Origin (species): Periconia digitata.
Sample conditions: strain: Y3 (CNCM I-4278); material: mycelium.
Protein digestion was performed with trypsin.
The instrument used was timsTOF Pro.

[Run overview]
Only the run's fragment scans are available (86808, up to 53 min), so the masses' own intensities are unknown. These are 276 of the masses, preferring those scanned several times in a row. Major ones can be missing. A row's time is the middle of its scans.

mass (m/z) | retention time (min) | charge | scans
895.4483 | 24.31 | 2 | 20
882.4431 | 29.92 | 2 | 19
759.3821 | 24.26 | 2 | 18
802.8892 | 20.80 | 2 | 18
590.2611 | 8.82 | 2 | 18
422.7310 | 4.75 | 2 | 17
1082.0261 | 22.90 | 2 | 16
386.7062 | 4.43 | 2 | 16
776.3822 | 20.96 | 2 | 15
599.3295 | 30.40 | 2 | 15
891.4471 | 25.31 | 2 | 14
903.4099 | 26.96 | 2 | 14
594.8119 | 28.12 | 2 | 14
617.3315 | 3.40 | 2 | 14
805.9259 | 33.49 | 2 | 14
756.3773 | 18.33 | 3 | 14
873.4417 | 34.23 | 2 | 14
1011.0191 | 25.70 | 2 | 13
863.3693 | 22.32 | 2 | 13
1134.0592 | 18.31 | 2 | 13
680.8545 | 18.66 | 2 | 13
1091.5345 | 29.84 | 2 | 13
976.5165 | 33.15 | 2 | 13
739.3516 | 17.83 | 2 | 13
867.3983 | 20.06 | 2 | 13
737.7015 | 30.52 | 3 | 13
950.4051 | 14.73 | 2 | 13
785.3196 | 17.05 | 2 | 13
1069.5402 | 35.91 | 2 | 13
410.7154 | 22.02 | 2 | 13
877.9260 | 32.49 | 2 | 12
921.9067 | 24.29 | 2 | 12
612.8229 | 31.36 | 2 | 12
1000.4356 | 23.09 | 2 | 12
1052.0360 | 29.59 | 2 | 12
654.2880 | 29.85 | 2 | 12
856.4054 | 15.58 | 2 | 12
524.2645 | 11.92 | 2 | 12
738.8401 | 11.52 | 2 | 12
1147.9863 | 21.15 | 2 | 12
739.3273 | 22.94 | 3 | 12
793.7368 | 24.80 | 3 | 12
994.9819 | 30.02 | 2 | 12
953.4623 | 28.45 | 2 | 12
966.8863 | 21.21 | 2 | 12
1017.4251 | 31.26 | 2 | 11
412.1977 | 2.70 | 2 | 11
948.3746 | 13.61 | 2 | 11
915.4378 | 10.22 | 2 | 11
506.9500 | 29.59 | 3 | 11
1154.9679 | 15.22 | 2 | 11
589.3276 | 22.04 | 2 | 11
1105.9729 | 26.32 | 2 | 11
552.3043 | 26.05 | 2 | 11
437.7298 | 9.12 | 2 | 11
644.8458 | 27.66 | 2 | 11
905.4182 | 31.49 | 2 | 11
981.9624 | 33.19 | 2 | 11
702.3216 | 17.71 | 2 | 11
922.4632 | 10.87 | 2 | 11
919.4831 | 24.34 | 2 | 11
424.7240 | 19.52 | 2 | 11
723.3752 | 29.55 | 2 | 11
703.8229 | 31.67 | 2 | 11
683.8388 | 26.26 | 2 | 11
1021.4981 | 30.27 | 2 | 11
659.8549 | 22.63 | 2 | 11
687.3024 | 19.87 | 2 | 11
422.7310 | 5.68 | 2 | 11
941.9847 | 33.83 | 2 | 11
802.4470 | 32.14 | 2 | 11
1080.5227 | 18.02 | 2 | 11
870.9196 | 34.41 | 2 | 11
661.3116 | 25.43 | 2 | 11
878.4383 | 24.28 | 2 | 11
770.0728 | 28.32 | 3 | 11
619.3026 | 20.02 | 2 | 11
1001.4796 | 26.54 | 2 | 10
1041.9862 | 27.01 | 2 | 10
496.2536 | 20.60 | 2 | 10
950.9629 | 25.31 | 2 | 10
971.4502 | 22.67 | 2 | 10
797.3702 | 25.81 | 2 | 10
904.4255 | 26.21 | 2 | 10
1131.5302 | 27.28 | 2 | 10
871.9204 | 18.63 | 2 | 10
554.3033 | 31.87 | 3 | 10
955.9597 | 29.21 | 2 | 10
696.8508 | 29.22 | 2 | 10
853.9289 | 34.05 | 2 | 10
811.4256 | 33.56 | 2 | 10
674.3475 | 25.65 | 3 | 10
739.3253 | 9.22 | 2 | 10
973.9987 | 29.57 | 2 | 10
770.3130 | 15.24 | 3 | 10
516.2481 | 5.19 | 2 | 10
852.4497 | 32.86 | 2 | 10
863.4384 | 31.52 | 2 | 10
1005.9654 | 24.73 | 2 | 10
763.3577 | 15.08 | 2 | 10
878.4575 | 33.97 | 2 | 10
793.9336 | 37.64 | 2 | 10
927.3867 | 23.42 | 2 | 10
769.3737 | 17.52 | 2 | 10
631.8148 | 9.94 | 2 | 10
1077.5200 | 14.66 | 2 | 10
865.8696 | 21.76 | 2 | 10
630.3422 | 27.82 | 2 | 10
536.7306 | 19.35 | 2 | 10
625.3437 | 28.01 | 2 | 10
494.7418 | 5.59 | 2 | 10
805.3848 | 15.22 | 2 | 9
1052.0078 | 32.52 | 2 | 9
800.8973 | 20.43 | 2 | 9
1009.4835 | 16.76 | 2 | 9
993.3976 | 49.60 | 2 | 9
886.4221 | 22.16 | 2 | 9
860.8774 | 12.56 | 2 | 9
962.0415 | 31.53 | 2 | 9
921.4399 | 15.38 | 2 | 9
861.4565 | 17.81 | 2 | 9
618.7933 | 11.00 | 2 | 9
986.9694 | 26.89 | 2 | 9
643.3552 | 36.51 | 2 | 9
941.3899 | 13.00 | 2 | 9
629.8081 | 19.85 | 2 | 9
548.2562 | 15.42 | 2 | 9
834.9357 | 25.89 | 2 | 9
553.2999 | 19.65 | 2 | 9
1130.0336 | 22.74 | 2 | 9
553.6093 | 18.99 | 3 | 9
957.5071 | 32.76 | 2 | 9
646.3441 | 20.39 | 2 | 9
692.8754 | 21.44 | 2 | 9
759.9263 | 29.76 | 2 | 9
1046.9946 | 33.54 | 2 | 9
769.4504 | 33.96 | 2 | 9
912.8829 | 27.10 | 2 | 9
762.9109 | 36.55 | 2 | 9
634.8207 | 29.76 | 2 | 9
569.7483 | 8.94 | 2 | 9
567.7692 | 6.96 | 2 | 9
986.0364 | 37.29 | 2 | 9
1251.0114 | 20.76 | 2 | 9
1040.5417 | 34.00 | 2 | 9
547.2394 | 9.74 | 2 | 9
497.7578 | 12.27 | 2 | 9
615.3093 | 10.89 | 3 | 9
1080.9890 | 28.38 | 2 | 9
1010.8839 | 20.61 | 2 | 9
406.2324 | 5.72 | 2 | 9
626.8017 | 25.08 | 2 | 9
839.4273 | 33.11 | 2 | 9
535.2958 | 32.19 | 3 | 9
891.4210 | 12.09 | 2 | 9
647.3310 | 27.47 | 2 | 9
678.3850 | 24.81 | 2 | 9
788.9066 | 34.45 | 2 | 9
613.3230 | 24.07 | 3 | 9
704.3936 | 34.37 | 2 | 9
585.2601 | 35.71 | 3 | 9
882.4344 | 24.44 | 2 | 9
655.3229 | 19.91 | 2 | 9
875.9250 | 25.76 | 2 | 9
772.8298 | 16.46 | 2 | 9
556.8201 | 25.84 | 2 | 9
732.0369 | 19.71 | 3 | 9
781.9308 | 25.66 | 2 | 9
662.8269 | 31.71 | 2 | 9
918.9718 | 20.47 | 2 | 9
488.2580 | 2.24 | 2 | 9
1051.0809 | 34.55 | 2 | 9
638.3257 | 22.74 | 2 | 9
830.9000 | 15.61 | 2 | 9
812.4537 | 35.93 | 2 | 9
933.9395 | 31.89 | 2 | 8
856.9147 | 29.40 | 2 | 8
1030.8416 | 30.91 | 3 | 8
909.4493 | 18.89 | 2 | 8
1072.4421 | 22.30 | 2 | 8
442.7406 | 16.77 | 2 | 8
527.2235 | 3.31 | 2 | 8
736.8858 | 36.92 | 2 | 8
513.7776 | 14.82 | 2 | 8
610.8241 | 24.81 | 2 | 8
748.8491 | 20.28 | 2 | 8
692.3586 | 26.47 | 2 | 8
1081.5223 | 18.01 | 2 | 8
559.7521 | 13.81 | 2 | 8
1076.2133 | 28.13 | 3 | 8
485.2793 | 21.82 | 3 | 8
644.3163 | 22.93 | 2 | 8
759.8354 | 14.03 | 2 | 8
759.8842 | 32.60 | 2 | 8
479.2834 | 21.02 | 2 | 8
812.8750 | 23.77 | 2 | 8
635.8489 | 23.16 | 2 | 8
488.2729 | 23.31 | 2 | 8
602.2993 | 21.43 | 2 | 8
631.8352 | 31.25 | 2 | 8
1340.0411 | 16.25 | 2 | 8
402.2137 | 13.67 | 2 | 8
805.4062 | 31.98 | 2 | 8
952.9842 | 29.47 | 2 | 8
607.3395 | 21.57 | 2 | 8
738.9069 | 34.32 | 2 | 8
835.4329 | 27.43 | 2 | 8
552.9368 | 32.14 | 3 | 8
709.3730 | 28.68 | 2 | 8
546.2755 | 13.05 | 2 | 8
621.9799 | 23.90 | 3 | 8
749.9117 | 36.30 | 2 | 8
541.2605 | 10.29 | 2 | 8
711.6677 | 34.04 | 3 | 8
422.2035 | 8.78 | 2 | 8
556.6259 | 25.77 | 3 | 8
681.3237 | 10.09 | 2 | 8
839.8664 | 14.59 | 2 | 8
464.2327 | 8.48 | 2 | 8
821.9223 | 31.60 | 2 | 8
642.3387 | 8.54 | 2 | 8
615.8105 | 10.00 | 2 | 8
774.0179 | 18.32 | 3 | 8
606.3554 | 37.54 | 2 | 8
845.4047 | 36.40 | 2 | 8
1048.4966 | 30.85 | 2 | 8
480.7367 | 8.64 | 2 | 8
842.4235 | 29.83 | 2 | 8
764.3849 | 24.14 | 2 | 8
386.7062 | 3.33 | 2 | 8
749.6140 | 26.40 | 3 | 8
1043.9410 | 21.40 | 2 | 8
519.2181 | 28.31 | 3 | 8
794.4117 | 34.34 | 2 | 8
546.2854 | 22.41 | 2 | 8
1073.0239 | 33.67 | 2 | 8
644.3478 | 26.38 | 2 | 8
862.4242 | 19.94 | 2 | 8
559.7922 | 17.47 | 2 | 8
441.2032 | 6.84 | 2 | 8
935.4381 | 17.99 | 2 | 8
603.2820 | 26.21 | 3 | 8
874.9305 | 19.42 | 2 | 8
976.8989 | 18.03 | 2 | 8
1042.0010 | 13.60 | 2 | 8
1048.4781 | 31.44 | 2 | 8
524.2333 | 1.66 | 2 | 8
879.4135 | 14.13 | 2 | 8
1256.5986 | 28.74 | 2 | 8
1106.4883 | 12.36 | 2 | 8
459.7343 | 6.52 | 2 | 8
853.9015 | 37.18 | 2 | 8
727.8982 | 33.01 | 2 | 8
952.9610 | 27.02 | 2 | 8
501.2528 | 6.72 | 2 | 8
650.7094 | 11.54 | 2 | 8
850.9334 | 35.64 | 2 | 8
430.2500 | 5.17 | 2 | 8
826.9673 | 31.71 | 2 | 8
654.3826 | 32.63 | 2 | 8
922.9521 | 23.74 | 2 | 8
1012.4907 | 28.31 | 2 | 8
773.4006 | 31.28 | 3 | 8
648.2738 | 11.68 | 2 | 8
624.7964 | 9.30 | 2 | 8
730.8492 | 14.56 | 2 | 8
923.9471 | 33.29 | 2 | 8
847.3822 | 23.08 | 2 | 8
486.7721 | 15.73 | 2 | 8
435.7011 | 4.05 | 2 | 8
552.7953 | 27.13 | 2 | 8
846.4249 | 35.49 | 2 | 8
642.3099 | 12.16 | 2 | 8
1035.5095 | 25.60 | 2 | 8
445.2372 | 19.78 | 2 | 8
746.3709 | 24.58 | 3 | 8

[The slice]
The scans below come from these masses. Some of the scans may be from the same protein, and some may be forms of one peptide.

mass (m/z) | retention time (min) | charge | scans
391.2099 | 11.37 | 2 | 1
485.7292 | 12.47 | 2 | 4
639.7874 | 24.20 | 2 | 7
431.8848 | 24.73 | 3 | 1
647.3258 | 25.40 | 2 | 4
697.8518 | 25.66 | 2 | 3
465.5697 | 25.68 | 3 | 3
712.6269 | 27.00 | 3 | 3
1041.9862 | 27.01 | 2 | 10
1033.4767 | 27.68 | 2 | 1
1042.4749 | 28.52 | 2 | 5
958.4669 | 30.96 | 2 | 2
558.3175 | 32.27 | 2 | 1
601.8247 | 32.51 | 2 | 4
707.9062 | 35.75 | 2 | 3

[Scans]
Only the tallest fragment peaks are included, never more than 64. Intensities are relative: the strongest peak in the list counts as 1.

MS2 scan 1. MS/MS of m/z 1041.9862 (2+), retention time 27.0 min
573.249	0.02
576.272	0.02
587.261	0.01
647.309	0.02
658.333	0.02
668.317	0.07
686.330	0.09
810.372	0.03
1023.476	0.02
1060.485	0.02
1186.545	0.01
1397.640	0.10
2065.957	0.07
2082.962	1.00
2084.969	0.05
Assignments: b6 = 573.249; y6 = 576.272; y7 = 647.309; b7-H2O = 668.317; b7 = 686.330; y8 = 810.372; y11 = 1023.476; b10 = 1060.485; y12 = 1186.545; y14 = 1397.640; precursor = 2082.962
Match: GAVDETLPNYGGVYAGNGSNK
Estimated confidence: probable, 90%
Protein: Pyruvate decarboxylase (PDIGIT_LOCUS11556, A0A9W4UQC2)

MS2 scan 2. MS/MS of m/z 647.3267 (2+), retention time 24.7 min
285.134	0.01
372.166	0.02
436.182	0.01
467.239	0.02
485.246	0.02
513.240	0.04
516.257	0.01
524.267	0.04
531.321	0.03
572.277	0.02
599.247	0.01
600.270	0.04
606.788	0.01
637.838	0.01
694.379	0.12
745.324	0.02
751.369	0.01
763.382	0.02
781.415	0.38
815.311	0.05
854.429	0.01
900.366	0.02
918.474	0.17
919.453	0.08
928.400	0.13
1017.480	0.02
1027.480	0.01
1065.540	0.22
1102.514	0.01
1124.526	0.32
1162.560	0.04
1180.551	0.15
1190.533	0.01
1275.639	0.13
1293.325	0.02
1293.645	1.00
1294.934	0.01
Assignments: int. FHS = 372.166; a4 = 485.246; b4 = 513.240; y9-H2O²⁺ = 524.267; y5 = 531.321; a5 = 572.277; b5 = 600.270; y6 = 694.379; b6-H2O = 745.324; y7 = 781.415; y8 = 918.474; y9 = 1065.540; y10-H2O = 1162.560; y10 = 1180.551; precursor = 1293.645
Match: IDFHSYGVTVR
Estimated confidence: secure, 99%
Protein: Pyruvate decarboxylase (PDIGIT_LOCUS11556, A0A9W4UQC2)

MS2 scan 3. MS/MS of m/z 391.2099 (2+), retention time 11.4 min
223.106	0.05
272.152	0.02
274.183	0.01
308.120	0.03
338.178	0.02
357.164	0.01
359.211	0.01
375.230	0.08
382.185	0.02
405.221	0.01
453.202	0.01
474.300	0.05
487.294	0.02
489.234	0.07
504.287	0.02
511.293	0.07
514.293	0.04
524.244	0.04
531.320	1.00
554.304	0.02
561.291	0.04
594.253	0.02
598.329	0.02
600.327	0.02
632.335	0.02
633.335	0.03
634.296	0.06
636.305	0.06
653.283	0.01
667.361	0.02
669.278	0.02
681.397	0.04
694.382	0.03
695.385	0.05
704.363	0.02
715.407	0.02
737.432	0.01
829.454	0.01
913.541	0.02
Assignments: a2 = 223.106; y2 = 274.183; b3 = 308.120; y3 = 375.230; y4 = 474.300; y5-NH3 = 514.293; y5 = 531.320; y6 = 694.382
Match: SYGVTVR
Estimated confidence: secure, 99%
Protein: Pyruvate decarboxylase (PDIGIT_LOCUS11556, A0A9W4UQC2)

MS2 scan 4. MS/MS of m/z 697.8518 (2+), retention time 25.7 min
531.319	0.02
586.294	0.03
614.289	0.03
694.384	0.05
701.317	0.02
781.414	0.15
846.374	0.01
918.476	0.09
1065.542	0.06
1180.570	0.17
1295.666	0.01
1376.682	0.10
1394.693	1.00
Compared with scan 2, this peptide measures about 101.05 Da heavier. The peaks in common include scan 2's y5, y6, y7, y8, y9 and y10. Moved by the same mass: that scan's b4 to 614.289 (b5 here), b5 to 701.317 (b6 here).
Assignments: y5 = 531.319; a5 = 586.294; b5 = 614.289; y6 = 694.384; b6 = 701.317; y7 = 781.414; b7-H2O = 846.374; y8 = 918.476; y9 = 1065.542; y10 = 1180.570; precursor = 1394.693
Match: TIDFHSYGVTVR
Estimated confidence: secure, 99%
Protein: Pyruvate decarboxylase (PDIGIT_LOCUS11556, A0A9W4UQC2)

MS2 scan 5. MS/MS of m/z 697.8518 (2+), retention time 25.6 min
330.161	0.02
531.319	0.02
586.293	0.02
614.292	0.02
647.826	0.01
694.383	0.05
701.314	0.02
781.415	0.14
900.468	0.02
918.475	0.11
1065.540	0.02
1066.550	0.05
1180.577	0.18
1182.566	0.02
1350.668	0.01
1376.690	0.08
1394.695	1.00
Same precursor as scan 4 and at about the same time. The peaks in common include scan 4's b5, b6, y5, y6, y7, y8, y9 and y10.
Assignments: b3 = 330.161; y5 = 531.319; a5 = 586.293; b5 = 614.292; y6 = 694.383; b6 = 701.314; y7 = 781.415; y8-H2O = 900.468; y8 = 918.475; y9 = 1065.540; y10 = 1180.577; precursor = 1394.695
Match: TIDFHSYGVTVR
Estimated confidence: secure, 99%
Protein: Pyruvate decarboxylase (PDIGIT_LOCUS11556, A0A9W4UQC2)

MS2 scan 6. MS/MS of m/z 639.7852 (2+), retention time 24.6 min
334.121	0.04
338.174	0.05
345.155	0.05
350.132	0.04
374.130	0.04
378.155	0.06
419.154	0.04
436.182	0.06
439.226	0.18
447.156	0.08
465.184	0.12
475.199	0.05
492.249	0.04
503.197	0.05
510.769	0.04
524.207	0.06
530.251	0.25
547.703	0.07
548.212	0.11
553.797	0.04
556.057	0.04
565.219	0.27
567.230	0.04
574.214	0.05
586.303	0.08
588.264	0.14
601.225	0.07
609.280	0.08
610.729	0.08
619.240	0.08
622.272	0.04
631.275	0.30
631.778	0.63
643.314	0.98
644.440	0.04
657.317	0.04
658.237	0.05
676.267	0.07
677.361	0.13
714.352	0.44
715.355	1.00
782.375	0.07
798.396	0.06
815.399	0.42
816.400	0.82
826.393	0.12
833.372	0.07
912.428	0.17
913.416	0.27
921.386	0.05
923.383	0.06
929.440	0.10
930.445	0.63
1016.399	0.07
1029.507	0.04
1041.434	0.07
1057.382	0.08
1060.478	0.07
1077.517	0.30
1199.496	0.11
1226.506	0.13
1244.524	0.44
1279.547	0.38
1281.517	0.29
Assignments: b3 = 350.132; y3 = 439.226; b5 = 565.219; precursor-NH3²⁺ = 631.275; y5 = 643.314; y6 = 714.352; y7 = 815.399; b9-H2O = 923.383; y8 = 929.440
Match: SDFNTAGFTYR
Estimated confidence: secure, 99%
Protein: Pyruvate decarboxylase (PDIGIT_LOCUS11556, A0A9W4UQC2)

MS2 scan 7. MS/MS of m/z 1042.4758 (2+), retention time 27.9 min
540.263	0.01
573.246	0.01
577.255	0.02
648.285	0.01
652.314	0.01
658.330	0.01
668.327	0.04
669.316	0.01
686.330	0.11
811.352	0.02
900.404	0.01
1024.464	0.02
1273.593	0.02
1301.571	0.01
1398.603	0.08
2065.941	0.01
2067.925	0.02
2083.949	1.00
Compared with scan 1, this peptide measures about 0.98 Da heavier. Recurring here: that scan's b6 and b7. Shifted by that mass: that scan's y6 to 577.255, y7 to 648.285, y8 to 811.352, y11 to 1024.464, y14 to 1398.603.
Assignments: b6 = 573.246; y6 = 577.255; y7 = 648.285; b7-H2O = 668.327; b7 = 686.330; y8 = 811.352; y11 = 1024.464; b13 = 1273.593; y13 = 1301.571; y14 = 1398.603; precursor = 2083.949
Match: GAVDETLPNYGGVYAGN(deam)GSNK
Estimated confidence: favoured, 70%
Also possible: GAVDETLPNYGGVYAGNGSN(deam)K, outside chance, 15%
Protein: Pyruvate decarboxylase (PDIGIT_LOCUS11556, A0A9W4UQC2)

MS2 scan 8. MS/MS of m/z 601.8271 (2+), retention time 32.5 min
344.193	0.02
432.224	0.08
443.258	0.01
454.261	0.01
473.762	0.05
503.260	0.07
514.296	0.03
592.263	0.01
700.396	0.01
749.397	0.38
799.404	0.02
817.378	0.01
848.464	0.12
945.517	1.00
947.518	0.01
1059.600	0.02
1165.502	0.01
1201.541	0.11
Assignments: int. PVF = 344.193; y4 = 432.224; b5 = 454.261; y5 = 503.260; int. PVFVA = 514.296; b7 = 700.396; y7 = 749.397; y8 = 848.464; y9 = 945.517
Match: SGIPVFVAPMGK
Estimated confidence: probable, 90%
Protein: Pyruvate decarboxylase (PDIGIT_LOCUS11556, A0A9W4UQC2)

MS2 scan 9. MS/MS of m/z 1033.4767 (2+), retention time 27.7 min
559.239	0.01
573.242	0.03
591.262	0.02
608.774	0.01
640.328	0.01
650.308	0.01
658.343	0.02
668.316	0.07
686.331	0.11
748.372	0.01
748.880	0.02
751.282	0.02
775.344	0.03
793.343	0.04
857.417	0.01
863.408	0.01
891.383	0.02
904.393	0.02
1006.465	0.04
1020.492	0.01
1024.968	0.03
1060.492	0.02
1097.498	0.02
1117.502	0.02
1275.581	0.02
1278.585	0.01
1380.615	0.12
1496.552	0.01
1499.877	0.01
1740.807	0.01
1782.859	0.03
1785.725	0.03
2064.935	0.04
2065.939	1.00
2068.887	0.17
Assignments: y6 = 559.239; b6 = 573.242; b7-H2O = 668.316; b7 = 686.331; y8-H2O = 775.344; y8 = 793.343; y11 = 1006.465; precursor-NH3²⁺ = 1024.968; b10 = 1060.492; b11 = 1117.502; y14 = 1380.615; precursor = 2065.939
Match: GAVDETLPNYGGVYAGN(-nh3)GSNK
Estimated confidence: outside chance, 20%
Also possible: GAVDETLPNYGGVYAGNGSN(-nh3)K, outside chance, 20%
Protein: Pyruvate decarboxylase (PDIGIT_LOCUS11556, A0A9W4UQC2), if the peptide is right

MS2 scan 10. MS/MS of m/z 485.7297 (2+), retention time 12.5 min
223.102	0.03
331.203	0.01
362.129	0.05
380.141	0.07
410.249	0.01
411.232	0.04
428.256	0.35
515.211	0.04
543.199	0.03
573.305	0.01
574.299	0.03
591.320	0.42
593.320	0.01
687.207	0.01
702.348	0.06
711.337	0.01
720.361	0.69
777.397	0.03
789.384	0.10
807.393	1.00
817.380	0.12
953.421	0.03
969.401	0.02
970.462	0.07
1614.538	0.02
Assignments: a2 = 223.102; y3 = 331.203; b3-H2O = 362.129; b3 = 380.141; y4-H2O = 410.249; y4-NH3 = 411.232; y4 = 428.256; a4 = 515.211; b4 = 543.199; y5-NH3 = 574.299; y5 = 591.320; y6-H2O = 702.348; y6 = 720.361; y7-H2O = 789.384; y7 = 807.393
Match: YSEYPGVR
Estimated confidence: secure, 99%
Protein: Pyruvate decarboxylase (PDIGIT_LOCUS11556, A0A9W4UQC2)

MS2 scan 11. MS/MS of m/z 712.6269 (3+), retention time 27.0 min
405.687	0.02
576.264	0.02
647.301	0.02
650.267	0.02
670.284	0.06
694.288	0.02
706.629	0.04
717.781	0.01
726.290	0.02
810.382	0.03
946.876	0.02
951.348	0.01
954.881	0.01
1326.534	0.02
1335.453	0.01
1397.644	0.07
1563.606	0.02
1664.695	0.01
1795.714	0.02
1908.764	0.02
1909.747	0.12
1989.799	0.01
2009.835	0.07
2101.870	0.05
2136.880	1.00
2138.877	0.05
Assignments: y8²⁺ = 405.687; y6 = 576.264; y7 = 647.301; precursor-H2O³⁺ = 706.629; y8 = 810.382; y18²⁺ = 954.881; b13 = 1326.534; y14 = 1397.644; y18 = 1908.764; b20 = 1989.799
Match: GAVDETLPNYGGVYAGNGSNK with an iron(III) ion in place of three protons (+52.911 Da) (unlocalised)
Estimated confidence: uncertain, 40%
Protein: Pyruvate decarboxylase (PDIGIT_LOCUS11556, A0A9W4UQC2), if the peptide is right

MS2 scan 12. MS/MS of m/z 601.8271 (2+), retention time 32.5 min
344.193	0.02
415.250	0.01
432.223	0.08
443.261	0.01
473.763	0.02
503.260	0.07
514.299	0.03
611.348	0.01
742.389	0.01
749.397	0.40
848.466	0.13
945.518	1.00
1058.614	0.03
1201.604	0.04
The same precursor as scan 8 and at about the same time. The peaks in common include scan 8's y4, y5, y7, y8 and y9.
Assignments: int. PVF = 344.193; y4 = 432.223; int. PVFV = 443.261; y5 = 503.260; int. PVFVA = 514.299; int. PVFVAP = 611.348; y7 = 749.397; y8 = 848.466; y9 = 945.518; y10 = 1058.614
Match: SGIPVFVAPMGK
Estimated confidence: secure, 99%
Protein: Pyruvate decarboxylase (PDIGIT_LOCUS11556, A0A9W4UQC2)

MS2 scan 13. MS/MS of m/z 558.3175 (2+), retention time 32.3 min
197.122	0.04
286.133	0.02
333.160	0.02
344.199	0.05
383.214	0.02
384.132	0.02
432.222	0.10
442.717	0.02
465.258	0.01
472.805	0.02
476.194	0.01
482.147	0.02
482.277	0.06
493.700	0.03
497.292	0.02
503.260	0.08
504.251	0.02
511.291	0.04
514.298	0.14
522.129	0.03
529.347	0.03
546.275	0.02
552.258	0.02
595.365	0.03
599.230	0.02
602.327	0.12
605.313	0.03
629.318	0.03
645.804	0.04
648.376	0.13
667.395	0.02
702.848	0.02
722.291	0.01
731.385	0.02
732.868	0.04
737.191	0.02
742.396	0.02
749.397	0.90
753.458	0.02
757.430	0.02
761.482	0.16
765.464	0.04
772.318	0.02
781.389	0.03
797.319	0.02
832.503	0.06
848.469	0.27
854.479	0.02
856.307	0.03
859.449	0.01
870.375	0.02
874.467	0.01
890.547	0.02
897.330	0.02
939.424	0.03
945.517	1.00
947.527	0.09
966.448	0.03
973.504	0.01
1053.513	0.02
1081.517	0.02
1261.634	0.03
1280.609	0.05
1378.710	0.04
Compared with scan 8, this peptide measures about 87.02 Da lighter. The peaks in common include scan 8's y4, y5, y7, y8 and y9.
Assignments: y4 = 432.222; y5 = 503.260; b5 = 514.298; b6-H2O = 595.365; y6 = 602.327; y7 = 749.397; y8 = 848.469; y9 = 945.517
Match: GIPVFVAPMGK
Estimated confidence: secure, 99%
Protein: Pyruvate decarboxylase (PDIGIT_LOCUS11556, A0A9W4UQC2)

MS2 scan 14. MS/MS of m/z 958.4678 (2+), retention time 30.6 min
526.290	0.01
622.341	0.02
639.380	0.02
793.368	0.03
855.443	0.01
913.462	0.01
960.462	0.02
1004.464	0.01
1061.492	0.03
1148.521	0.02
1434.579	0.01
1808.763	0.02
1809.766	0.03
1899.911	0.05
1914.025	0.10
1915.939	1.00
Assignments: b5 = 526.290; b6-NH3 = 622.341; b6 = 639.380; y7 = 793.368; b8 = 855.443; y9 = 1004.464; y10 = 1061.492; y11 = 1148.521
Match: LGQLNIESGPNPTNDIPH
Estimated confidence: probable, 90%
Protein: Pyruvate decarboxylase (PDIGIT_LOCUS11556, A0A9W4UQC2)

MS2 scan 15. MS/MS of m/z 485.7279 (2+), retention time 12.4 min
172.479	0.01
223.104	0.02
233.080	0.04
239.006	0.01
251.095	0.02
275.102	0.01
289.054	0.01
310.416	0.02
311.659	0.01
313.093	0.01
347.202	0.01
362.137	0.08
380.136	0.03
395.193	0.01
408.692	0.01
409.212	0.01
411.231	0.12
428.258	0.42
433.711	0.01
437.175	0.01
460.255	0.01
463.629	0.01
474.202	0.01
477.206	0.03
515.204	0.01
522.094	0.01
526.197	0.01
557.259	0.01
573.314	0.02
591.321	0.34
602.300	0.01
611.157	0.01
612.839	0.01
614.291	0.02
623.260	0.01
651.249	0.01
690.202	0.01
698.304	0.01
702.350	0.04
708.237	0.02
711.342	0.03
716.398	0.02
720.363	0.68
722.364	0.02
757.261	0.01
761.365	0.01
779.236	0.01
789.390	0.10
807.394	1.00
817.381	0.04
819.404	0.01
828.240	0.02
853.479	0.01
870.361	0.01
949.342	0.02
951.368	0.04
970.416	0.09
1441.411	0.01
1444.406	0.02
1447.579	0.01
The same precursor as scan 10 and at about the same time. The peaks in common include scan 10's y4, y5, y6 and y7.
Assignments: a2 = 223.104; b3-H2O = 362.137; y7-H2O²⁺ = 395.193; y4-NH3 = 411.231; y4 = 428.258; y5 = 591.321; y6-H2O = 702.350; y6 = 720.363; y7-H2O = 789.390; y7 = 807.394
Match: YSEYPGVR
Estimated confidence: secure, 99%
Protein: Pyruvate decarboxylase (PDIGIT_LOCUS11556, A0A9W4UQC2)

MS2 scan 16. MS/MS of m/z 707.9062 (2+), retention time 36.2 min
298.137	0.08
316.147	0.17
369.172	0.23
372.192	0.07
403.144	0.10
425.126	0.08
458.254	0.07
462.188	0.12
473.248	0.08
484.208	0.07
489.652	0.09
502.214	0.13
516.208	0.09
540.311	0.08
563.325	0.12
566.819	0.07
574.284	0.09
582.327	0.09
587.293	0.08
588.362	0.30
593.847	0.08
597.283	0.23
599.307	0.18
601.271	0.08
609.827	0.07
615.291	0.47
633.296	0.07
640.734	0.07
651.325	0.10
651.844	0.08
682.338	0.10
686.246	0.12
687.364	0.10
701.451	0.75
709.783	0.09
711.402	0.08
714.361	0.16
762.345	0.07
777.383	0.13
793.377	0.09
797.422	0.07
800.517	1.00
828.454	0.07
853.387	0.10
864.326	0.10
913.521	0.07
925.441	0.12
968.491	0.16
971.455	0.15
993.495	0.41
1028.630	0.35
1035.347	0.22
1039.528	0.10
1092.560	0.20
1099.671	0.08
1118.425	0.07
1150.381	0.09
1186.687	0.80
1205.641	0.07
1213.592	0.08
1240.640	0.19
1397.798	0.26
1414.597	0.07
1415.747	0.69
Assignments: b3-H2O = 298.137; b3 = 316.147; b4-H2O = 369.172; int. ESAD = 403.144; b5-H2O = 484.208; b5 = 502.214; y6 = 588.362; y12²⁺ = 593.847; b6-H2O = 597.283; b6 = 615.291; y7 = 701.451; b7 = 714.361; y8 = 800.517; y10 = 1028.630; y11 = 1099.671; y12 = 1186.687
Match: VESADLVLSIGAIK
Estimated confidence: secure, 99%
Protein: Pyruvate decarboxylase (PDIGIT_LOCUS11556, A0A9W4UQC2)

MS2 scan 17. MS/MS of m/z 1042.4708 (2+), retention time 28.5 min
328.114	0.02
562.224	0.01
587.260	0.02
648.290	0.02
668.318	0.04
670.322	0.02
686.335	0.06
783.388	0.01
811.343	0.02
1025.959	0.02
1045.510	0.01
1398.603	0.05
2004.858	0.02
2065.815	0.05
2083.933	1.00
Assignments: y7 = 648.290; b7-H2O = 668.318; b7 = 686.335; b8 = 783.388; y8 = 811.343; y14 = 1398.603; precursor = 2083.933
Match: GAVDETLPNYGGVYAGN(deam)GSNK
Estimated confidence: uncertain, 45%
Also possible: GAVDETLPNYGGVYAGNGSN(deam)K, outside chance, 10%
Protein: Pyruvate decarboxylase (PDIGIT_LOCUS11556, A0A9W4UQC2), if the peptide is right

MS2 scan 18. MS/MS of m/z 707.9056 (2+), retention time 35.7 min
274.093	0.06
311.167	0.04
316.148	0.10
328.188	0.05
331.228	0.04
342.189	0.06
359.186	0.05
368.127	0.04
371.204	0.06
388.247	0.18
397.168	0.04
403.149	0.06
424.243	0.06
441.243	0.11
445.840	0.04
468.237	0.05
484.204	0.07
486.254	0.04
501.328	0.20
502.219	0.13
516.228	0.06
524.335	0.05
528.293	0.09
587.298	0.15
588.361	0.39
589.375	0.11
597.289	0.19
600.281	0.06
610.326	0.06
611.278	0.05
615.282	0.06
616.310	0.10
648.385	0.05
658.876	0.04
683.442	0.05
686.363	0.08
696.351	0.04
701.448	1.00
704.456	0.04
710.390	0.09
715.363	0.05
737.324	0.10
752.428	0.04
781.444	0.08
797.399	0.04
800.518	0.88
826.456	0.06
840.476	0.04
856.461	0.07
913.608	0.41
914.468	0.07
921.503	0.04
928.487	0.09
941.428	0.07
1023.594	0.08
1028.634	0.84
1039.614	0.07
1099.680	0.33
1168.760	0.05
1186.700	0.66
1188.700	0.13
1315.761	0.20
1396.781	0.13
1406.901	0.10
The same precursor as scan 16 and at about the same time. The peaks in common include that scan's b3, b5, y6, y7, y8, y10, y11 and y12.
Assignments: b3 = 316.148; y3 = 331.228; y4 = 388.247; b5-H2O = 484.204; y5 = 501.328; b5 = 502.219; y6 = 588.361; b6-H2O = 597.289; y7-H2O = 683.442; b7-H2O = 696.351; y7 = 701.448; y8 = 800.518; y9 = 913.608; b9 = 914.468; y10 = 1028.634; y11 = 1099.680; y12 = 1186.700; y13 = 1315.761
Match: VESADLVLSIGAIK
Estimated confidence: secure, 99%
Protein: Pyruvate decarboxylase (PDIGIT_LOCUS11556, A0A9W4UQC2)

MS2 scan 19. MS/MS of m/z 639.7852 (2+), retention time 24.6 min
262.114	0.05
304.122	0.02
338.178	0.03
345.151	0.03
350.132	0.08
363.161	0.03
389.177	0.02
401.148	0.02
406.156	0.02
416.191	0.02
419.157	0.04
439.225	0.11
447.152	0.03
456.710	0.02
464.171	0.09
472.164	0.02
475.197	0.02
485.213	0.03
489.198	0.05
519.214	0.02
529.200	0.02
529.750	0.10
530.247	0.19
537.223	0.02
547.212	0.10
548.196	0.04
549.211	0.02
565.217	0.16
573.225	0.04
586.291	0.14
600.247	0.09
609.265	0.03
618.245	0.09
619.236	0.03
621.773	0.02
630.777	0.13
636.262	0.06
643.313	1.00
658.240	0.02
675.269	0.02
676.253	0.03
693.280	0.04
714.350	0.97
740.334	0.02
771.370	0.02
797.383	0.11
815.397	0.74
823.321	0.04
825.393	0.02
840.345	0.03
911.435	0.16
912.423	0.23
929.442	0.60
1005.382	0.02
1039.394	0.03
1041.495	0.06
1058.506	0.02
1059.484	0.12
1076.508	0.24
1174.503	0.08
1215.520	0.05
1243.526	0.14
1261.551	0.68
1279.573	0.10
Same precursor as scan 6 and at about the same time. The peaks in common include that scan's b3, b5, y3, y5, y6, y7 and y8.
Assignments: int. FN = 262.114; y2 = 338.178; int. FNT-H2O = 345.151; b3 = 350.132; int. FNT = 363.161; y3 = 439.225; b4-NH3 = 447.152; y8-NH3²⁺ = 456.710; b4 = 464.171; y9-H2O²⁺ = 529.750; y9-NH3²⁺ = 530.247; a5 = 537.223; b5-H2O = 547.212; b5-NH3 = 548.196; b5 = 565.217; y4 = 586.291; b6-H2O = 618.245; b6-NH3 = 619.236; precursor-H2O²⁺ = 630.777; b6 = 636.262; y5 = 643.313; b7-H2O = 675.269; b7-NH3 = 676.253; b7 = 693.280; y6 = 714.350; y7-H2O = 797.383; y7 = 815.397; b8-NH3 = 823.321; b8 = 840.345; y8-H2O = 911.435; y8-NH3 = 912.423; y8 = 929.442; y9-H2O = 1058.506; y9-NH3 = 1059.484; y9 = 1076.508; y10-NH3 = 1174.503
Match: SDFNTAGFTYR
Estimated confidence: secure, 99%
Protein: Pyruvate decarboxylase (PDIGIT_LOCUS11556, A0A9W4UQC2)

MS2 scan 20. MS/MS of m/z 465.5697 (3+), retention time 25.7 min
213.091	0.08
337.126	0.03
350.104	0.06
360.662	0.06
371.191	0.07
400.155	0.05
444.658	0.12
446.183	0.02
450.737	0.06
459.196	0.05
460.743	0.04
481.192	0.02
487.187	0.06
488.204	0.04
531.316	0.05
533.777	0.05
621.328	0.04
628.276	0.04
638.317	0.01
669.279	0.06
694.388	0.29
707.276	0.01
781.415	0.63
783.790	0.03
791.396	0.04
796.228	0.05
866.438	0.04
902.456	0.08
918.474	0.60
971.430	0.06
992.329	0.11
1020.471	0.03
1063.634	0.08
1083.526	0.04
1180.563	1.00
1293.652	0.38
The same neutral mass as scan 4, in a different charge state and at about the same time. Shared peaks include scan 4's y5, y6, y7, y8 and y10.
Assignments: y8-H2O²⁺ = 450.737; int. DFHS = 487.187; y5 = 531.316; y11-H2O²⁺ = 638.317; y6 = 694.388; y7 = 781.415; y8 = 918.474; b9 = 1020.471; y10 = 1180.563; y11 = 1293.652
Match: TIDFHSYGVTVR
Estimated confidence: secure, 99%
Protein: Pyruvate decarboxylase (PDIGIT_LOCUS11556, A0A9W4UQC2)

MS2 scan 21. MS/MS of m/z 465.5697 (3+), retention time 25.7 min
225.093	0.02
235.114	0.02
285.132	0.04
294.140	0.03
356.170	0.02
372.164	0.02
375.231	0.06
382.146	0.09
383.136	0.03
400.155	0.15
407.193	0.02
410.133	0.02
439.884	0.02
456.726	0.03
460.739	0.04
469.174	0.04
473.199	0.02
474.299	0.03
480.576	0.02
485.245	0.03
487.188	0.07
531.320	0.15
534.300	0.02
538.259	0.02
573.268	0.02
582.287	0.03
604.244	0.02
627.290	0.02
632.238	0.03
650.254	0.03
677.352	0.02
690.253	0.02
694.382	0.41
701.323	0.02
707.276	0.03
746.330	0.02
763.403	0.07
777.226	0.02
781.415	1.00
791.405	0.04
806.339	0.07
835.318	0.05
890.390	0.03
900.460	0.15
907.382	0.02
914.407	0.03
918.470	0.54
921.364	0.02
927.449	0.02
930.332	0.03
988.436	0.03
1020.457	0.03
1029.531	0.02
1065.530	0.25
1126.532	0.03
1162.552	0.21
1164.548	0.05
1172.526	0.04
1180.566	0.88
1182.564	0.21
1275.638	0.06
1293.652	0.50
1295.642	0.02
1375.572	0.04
The same precursor as scan 20 and at about the same time. Shared peaks include scan 20's b9, y5, y6, y7, y8, y10 and y11.
Assignments: int. FH = 285.132; int. FHS = 372.164; y3 = 375.231; int. DFH = 400.155; y4 = 474.299; int. DFHS = 487.188; y5 = 531.320; y6-NH3 = 677.352; y6 = 694.382; b6 = 701.323; y7-H2O = 763.403; y7 = 781.415; y8-H2O = 900.460; y8 = 918.470; b9 = 1020.457; y9 = 1065.530; y10-H2O = 1162.552; y10 = 1180.566; y11-H2O = 1275.638; y11 = 1293.652
Match: TIDFHSYGVTVR
Estimated confidence: secure, 99%
Protein: Pyruvate decarboxylase (PDIGIT_LOCUS11556, A0A9W4UQC2)

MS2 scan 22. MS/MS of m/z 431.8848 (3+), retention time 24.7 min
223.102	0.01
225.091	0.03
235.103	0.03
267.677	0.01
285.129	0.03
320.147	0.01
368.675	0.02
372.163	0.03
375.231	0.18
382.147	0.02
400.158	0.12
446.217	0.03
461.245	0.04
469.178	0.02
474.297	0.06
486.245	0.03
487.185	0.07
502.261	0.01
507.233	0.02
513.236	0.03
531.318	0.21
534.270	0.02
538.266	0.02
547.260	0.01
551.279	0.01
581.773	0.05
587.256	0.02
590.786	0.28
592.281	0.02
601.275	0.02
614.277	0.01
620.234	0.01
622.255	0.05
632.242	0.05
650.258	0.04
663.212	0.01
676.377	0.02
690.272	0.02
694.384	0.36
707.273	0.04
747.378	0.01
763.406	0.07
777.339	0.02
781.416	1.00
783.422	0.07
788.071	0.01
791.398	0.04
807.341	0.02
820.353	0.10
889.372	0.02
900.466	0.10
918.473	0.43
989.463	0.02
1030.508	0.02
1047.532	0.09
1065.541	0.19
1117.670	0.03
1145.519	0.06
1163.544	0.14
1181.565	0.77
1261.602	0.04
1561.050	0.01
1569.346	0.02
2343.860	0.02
Same neutral mass as scan 2, in a different charge state and at about the same time. Recurring here: that scan's b4, y5, y6, y7, y8 and y9.
Assignments: int. FHS = 372.163; y3 = 375.231; int. DFH = 400.158; y4 = 474.297; int. DFHS = 487.185; b4 = 513.236; y5 = 531.318; b10-H2O²⁺ = 551.279; y10-H2O²⁺ = 581.773; y10²⁺ = 590.786; y6-H2O = 676.377; y6 = 694.384; y7-H2O = 763.406; y7 = 781.416; b7 = 820.353; y8-H2O = 900.466; y8 = 918.473; y9-H2O = 1047.532; y9 = 1065.541; y10-NH3 = 1163.544
Match: IDFHSYGVTVR
Estimated confidence: secure, 99%
Protein: Pyruvate decarboxylase (PDIGIT_LOCUS11556, A0A9W4UQC2)

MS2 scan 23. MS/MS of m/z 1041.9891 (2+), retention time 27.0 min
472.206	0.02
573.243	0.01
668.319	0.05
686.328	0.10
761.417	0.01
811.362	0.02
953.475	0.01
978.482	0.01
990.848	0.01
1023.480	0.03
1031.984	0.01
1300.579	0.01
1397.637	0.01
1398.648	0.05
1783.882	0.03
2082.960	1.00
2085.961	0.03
The same precursor as scan 1 and at about the same time. The peaks in common include that scan's b6, b7, y11 and y14.
Assignments: b5 = 472.206; b6 = 573.243; b7-H2O = 668.319; b7 = 686.328; y11 = 1023.480; y13 = 1300.579; y14 = 1397.637; precursor = 2082.960
Match: GAVDETLPNYGGVYAGNGSNK
Estimated confidence: probable, 90%
Protein: Pyruvate decarboxylase (PDIGIT_LOCUS11556, A0A9W4UQC2)

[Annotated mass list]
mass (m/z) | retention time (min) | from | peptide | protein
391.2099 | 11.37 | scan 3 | SYGVTVR | Pyruvate decarboxylase (A0A9W4UQC2)
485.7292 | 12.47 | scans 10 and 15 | YSEYPGVR | Pyruvate decarboxylase (A0A9W4UQC2)
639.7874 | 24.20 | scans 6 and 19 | SDFNTAGFTYR | Pyruvate decarboxylase (A0A9W4UQC2)
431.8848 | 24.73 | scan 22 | IDFHSYGVTVR | Pyruvate decarboxylase (A0A9W4UQC2)
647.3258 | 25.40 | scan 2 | IDFHSYGVTVR | Pyruvate decarboxylase (A0A9W4UQC2)
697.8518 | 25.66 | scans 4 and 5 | TIDFHSYGVTVR | Pyruvate decarboxylase (A0A9W4UQC2)
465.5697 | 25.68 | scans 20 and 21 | TIDFHSYGVTVR | Pyruvate decarboxylase (A0A9W4UQC2)
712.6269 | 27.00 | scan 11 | GAVDETLPNYGGVYAGNGSNK plus an iron(III) ion in place of three protons (+52.911 Da), site not determined (only a guess) | Pyruvate decarboxylase (A0A9W4UQC2), if the peptide is right
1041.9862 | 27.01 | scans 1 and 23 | GAVDETLPNYGGVYAGNGSNK | Pyruvate decarboxylase (A0A9W4UQC2)
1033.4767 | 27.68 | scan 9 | GAVDETLPNYGGVYAGN(-nh3)GSNK (only a guess) | Pyruvate decarboxylase (A0A9W4UQC2), if the peptide is right
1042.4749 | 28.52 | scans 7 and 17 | GAVDETLPNYGGVYAGN(deam)GSNK (site uncertain) | Pyruvate decarboxylase (A0A9W4UQC2)
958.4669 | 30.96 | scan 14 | LGQLNIESGPNPTNDIPH | Pyruvate decarboxylase (A0A9W4UQC2)
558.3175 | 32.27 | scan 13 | GIPVFVAPMGK | Pyruvate decarboxylase (A0A9W4UQC2)
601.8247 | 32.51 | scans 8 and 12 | SGIPVFVAPMGK | Pyruvate decarboxylase (A0A9W4UQC2)
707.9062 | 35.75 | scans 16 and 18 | VESADLVLSIGAIK | Pyruvate decarboxylase (A0A9W4UQC2)

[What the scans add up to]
- Scans 1, 2, 3, 4, 5, 6, 7, 8, 10, 12, 13, 14, 15, 16, 18, 19, 20, 21, 22 and 23: 10 peptides of Pyruvate decarboxylase (PDIGIT_LOCUS11556, A0A9W4UQC2). These scans cover residues 247-279, 285-309, 315-334 and 346-363 of its 574 residues. Scans 9, 11 and 17 may belong here too.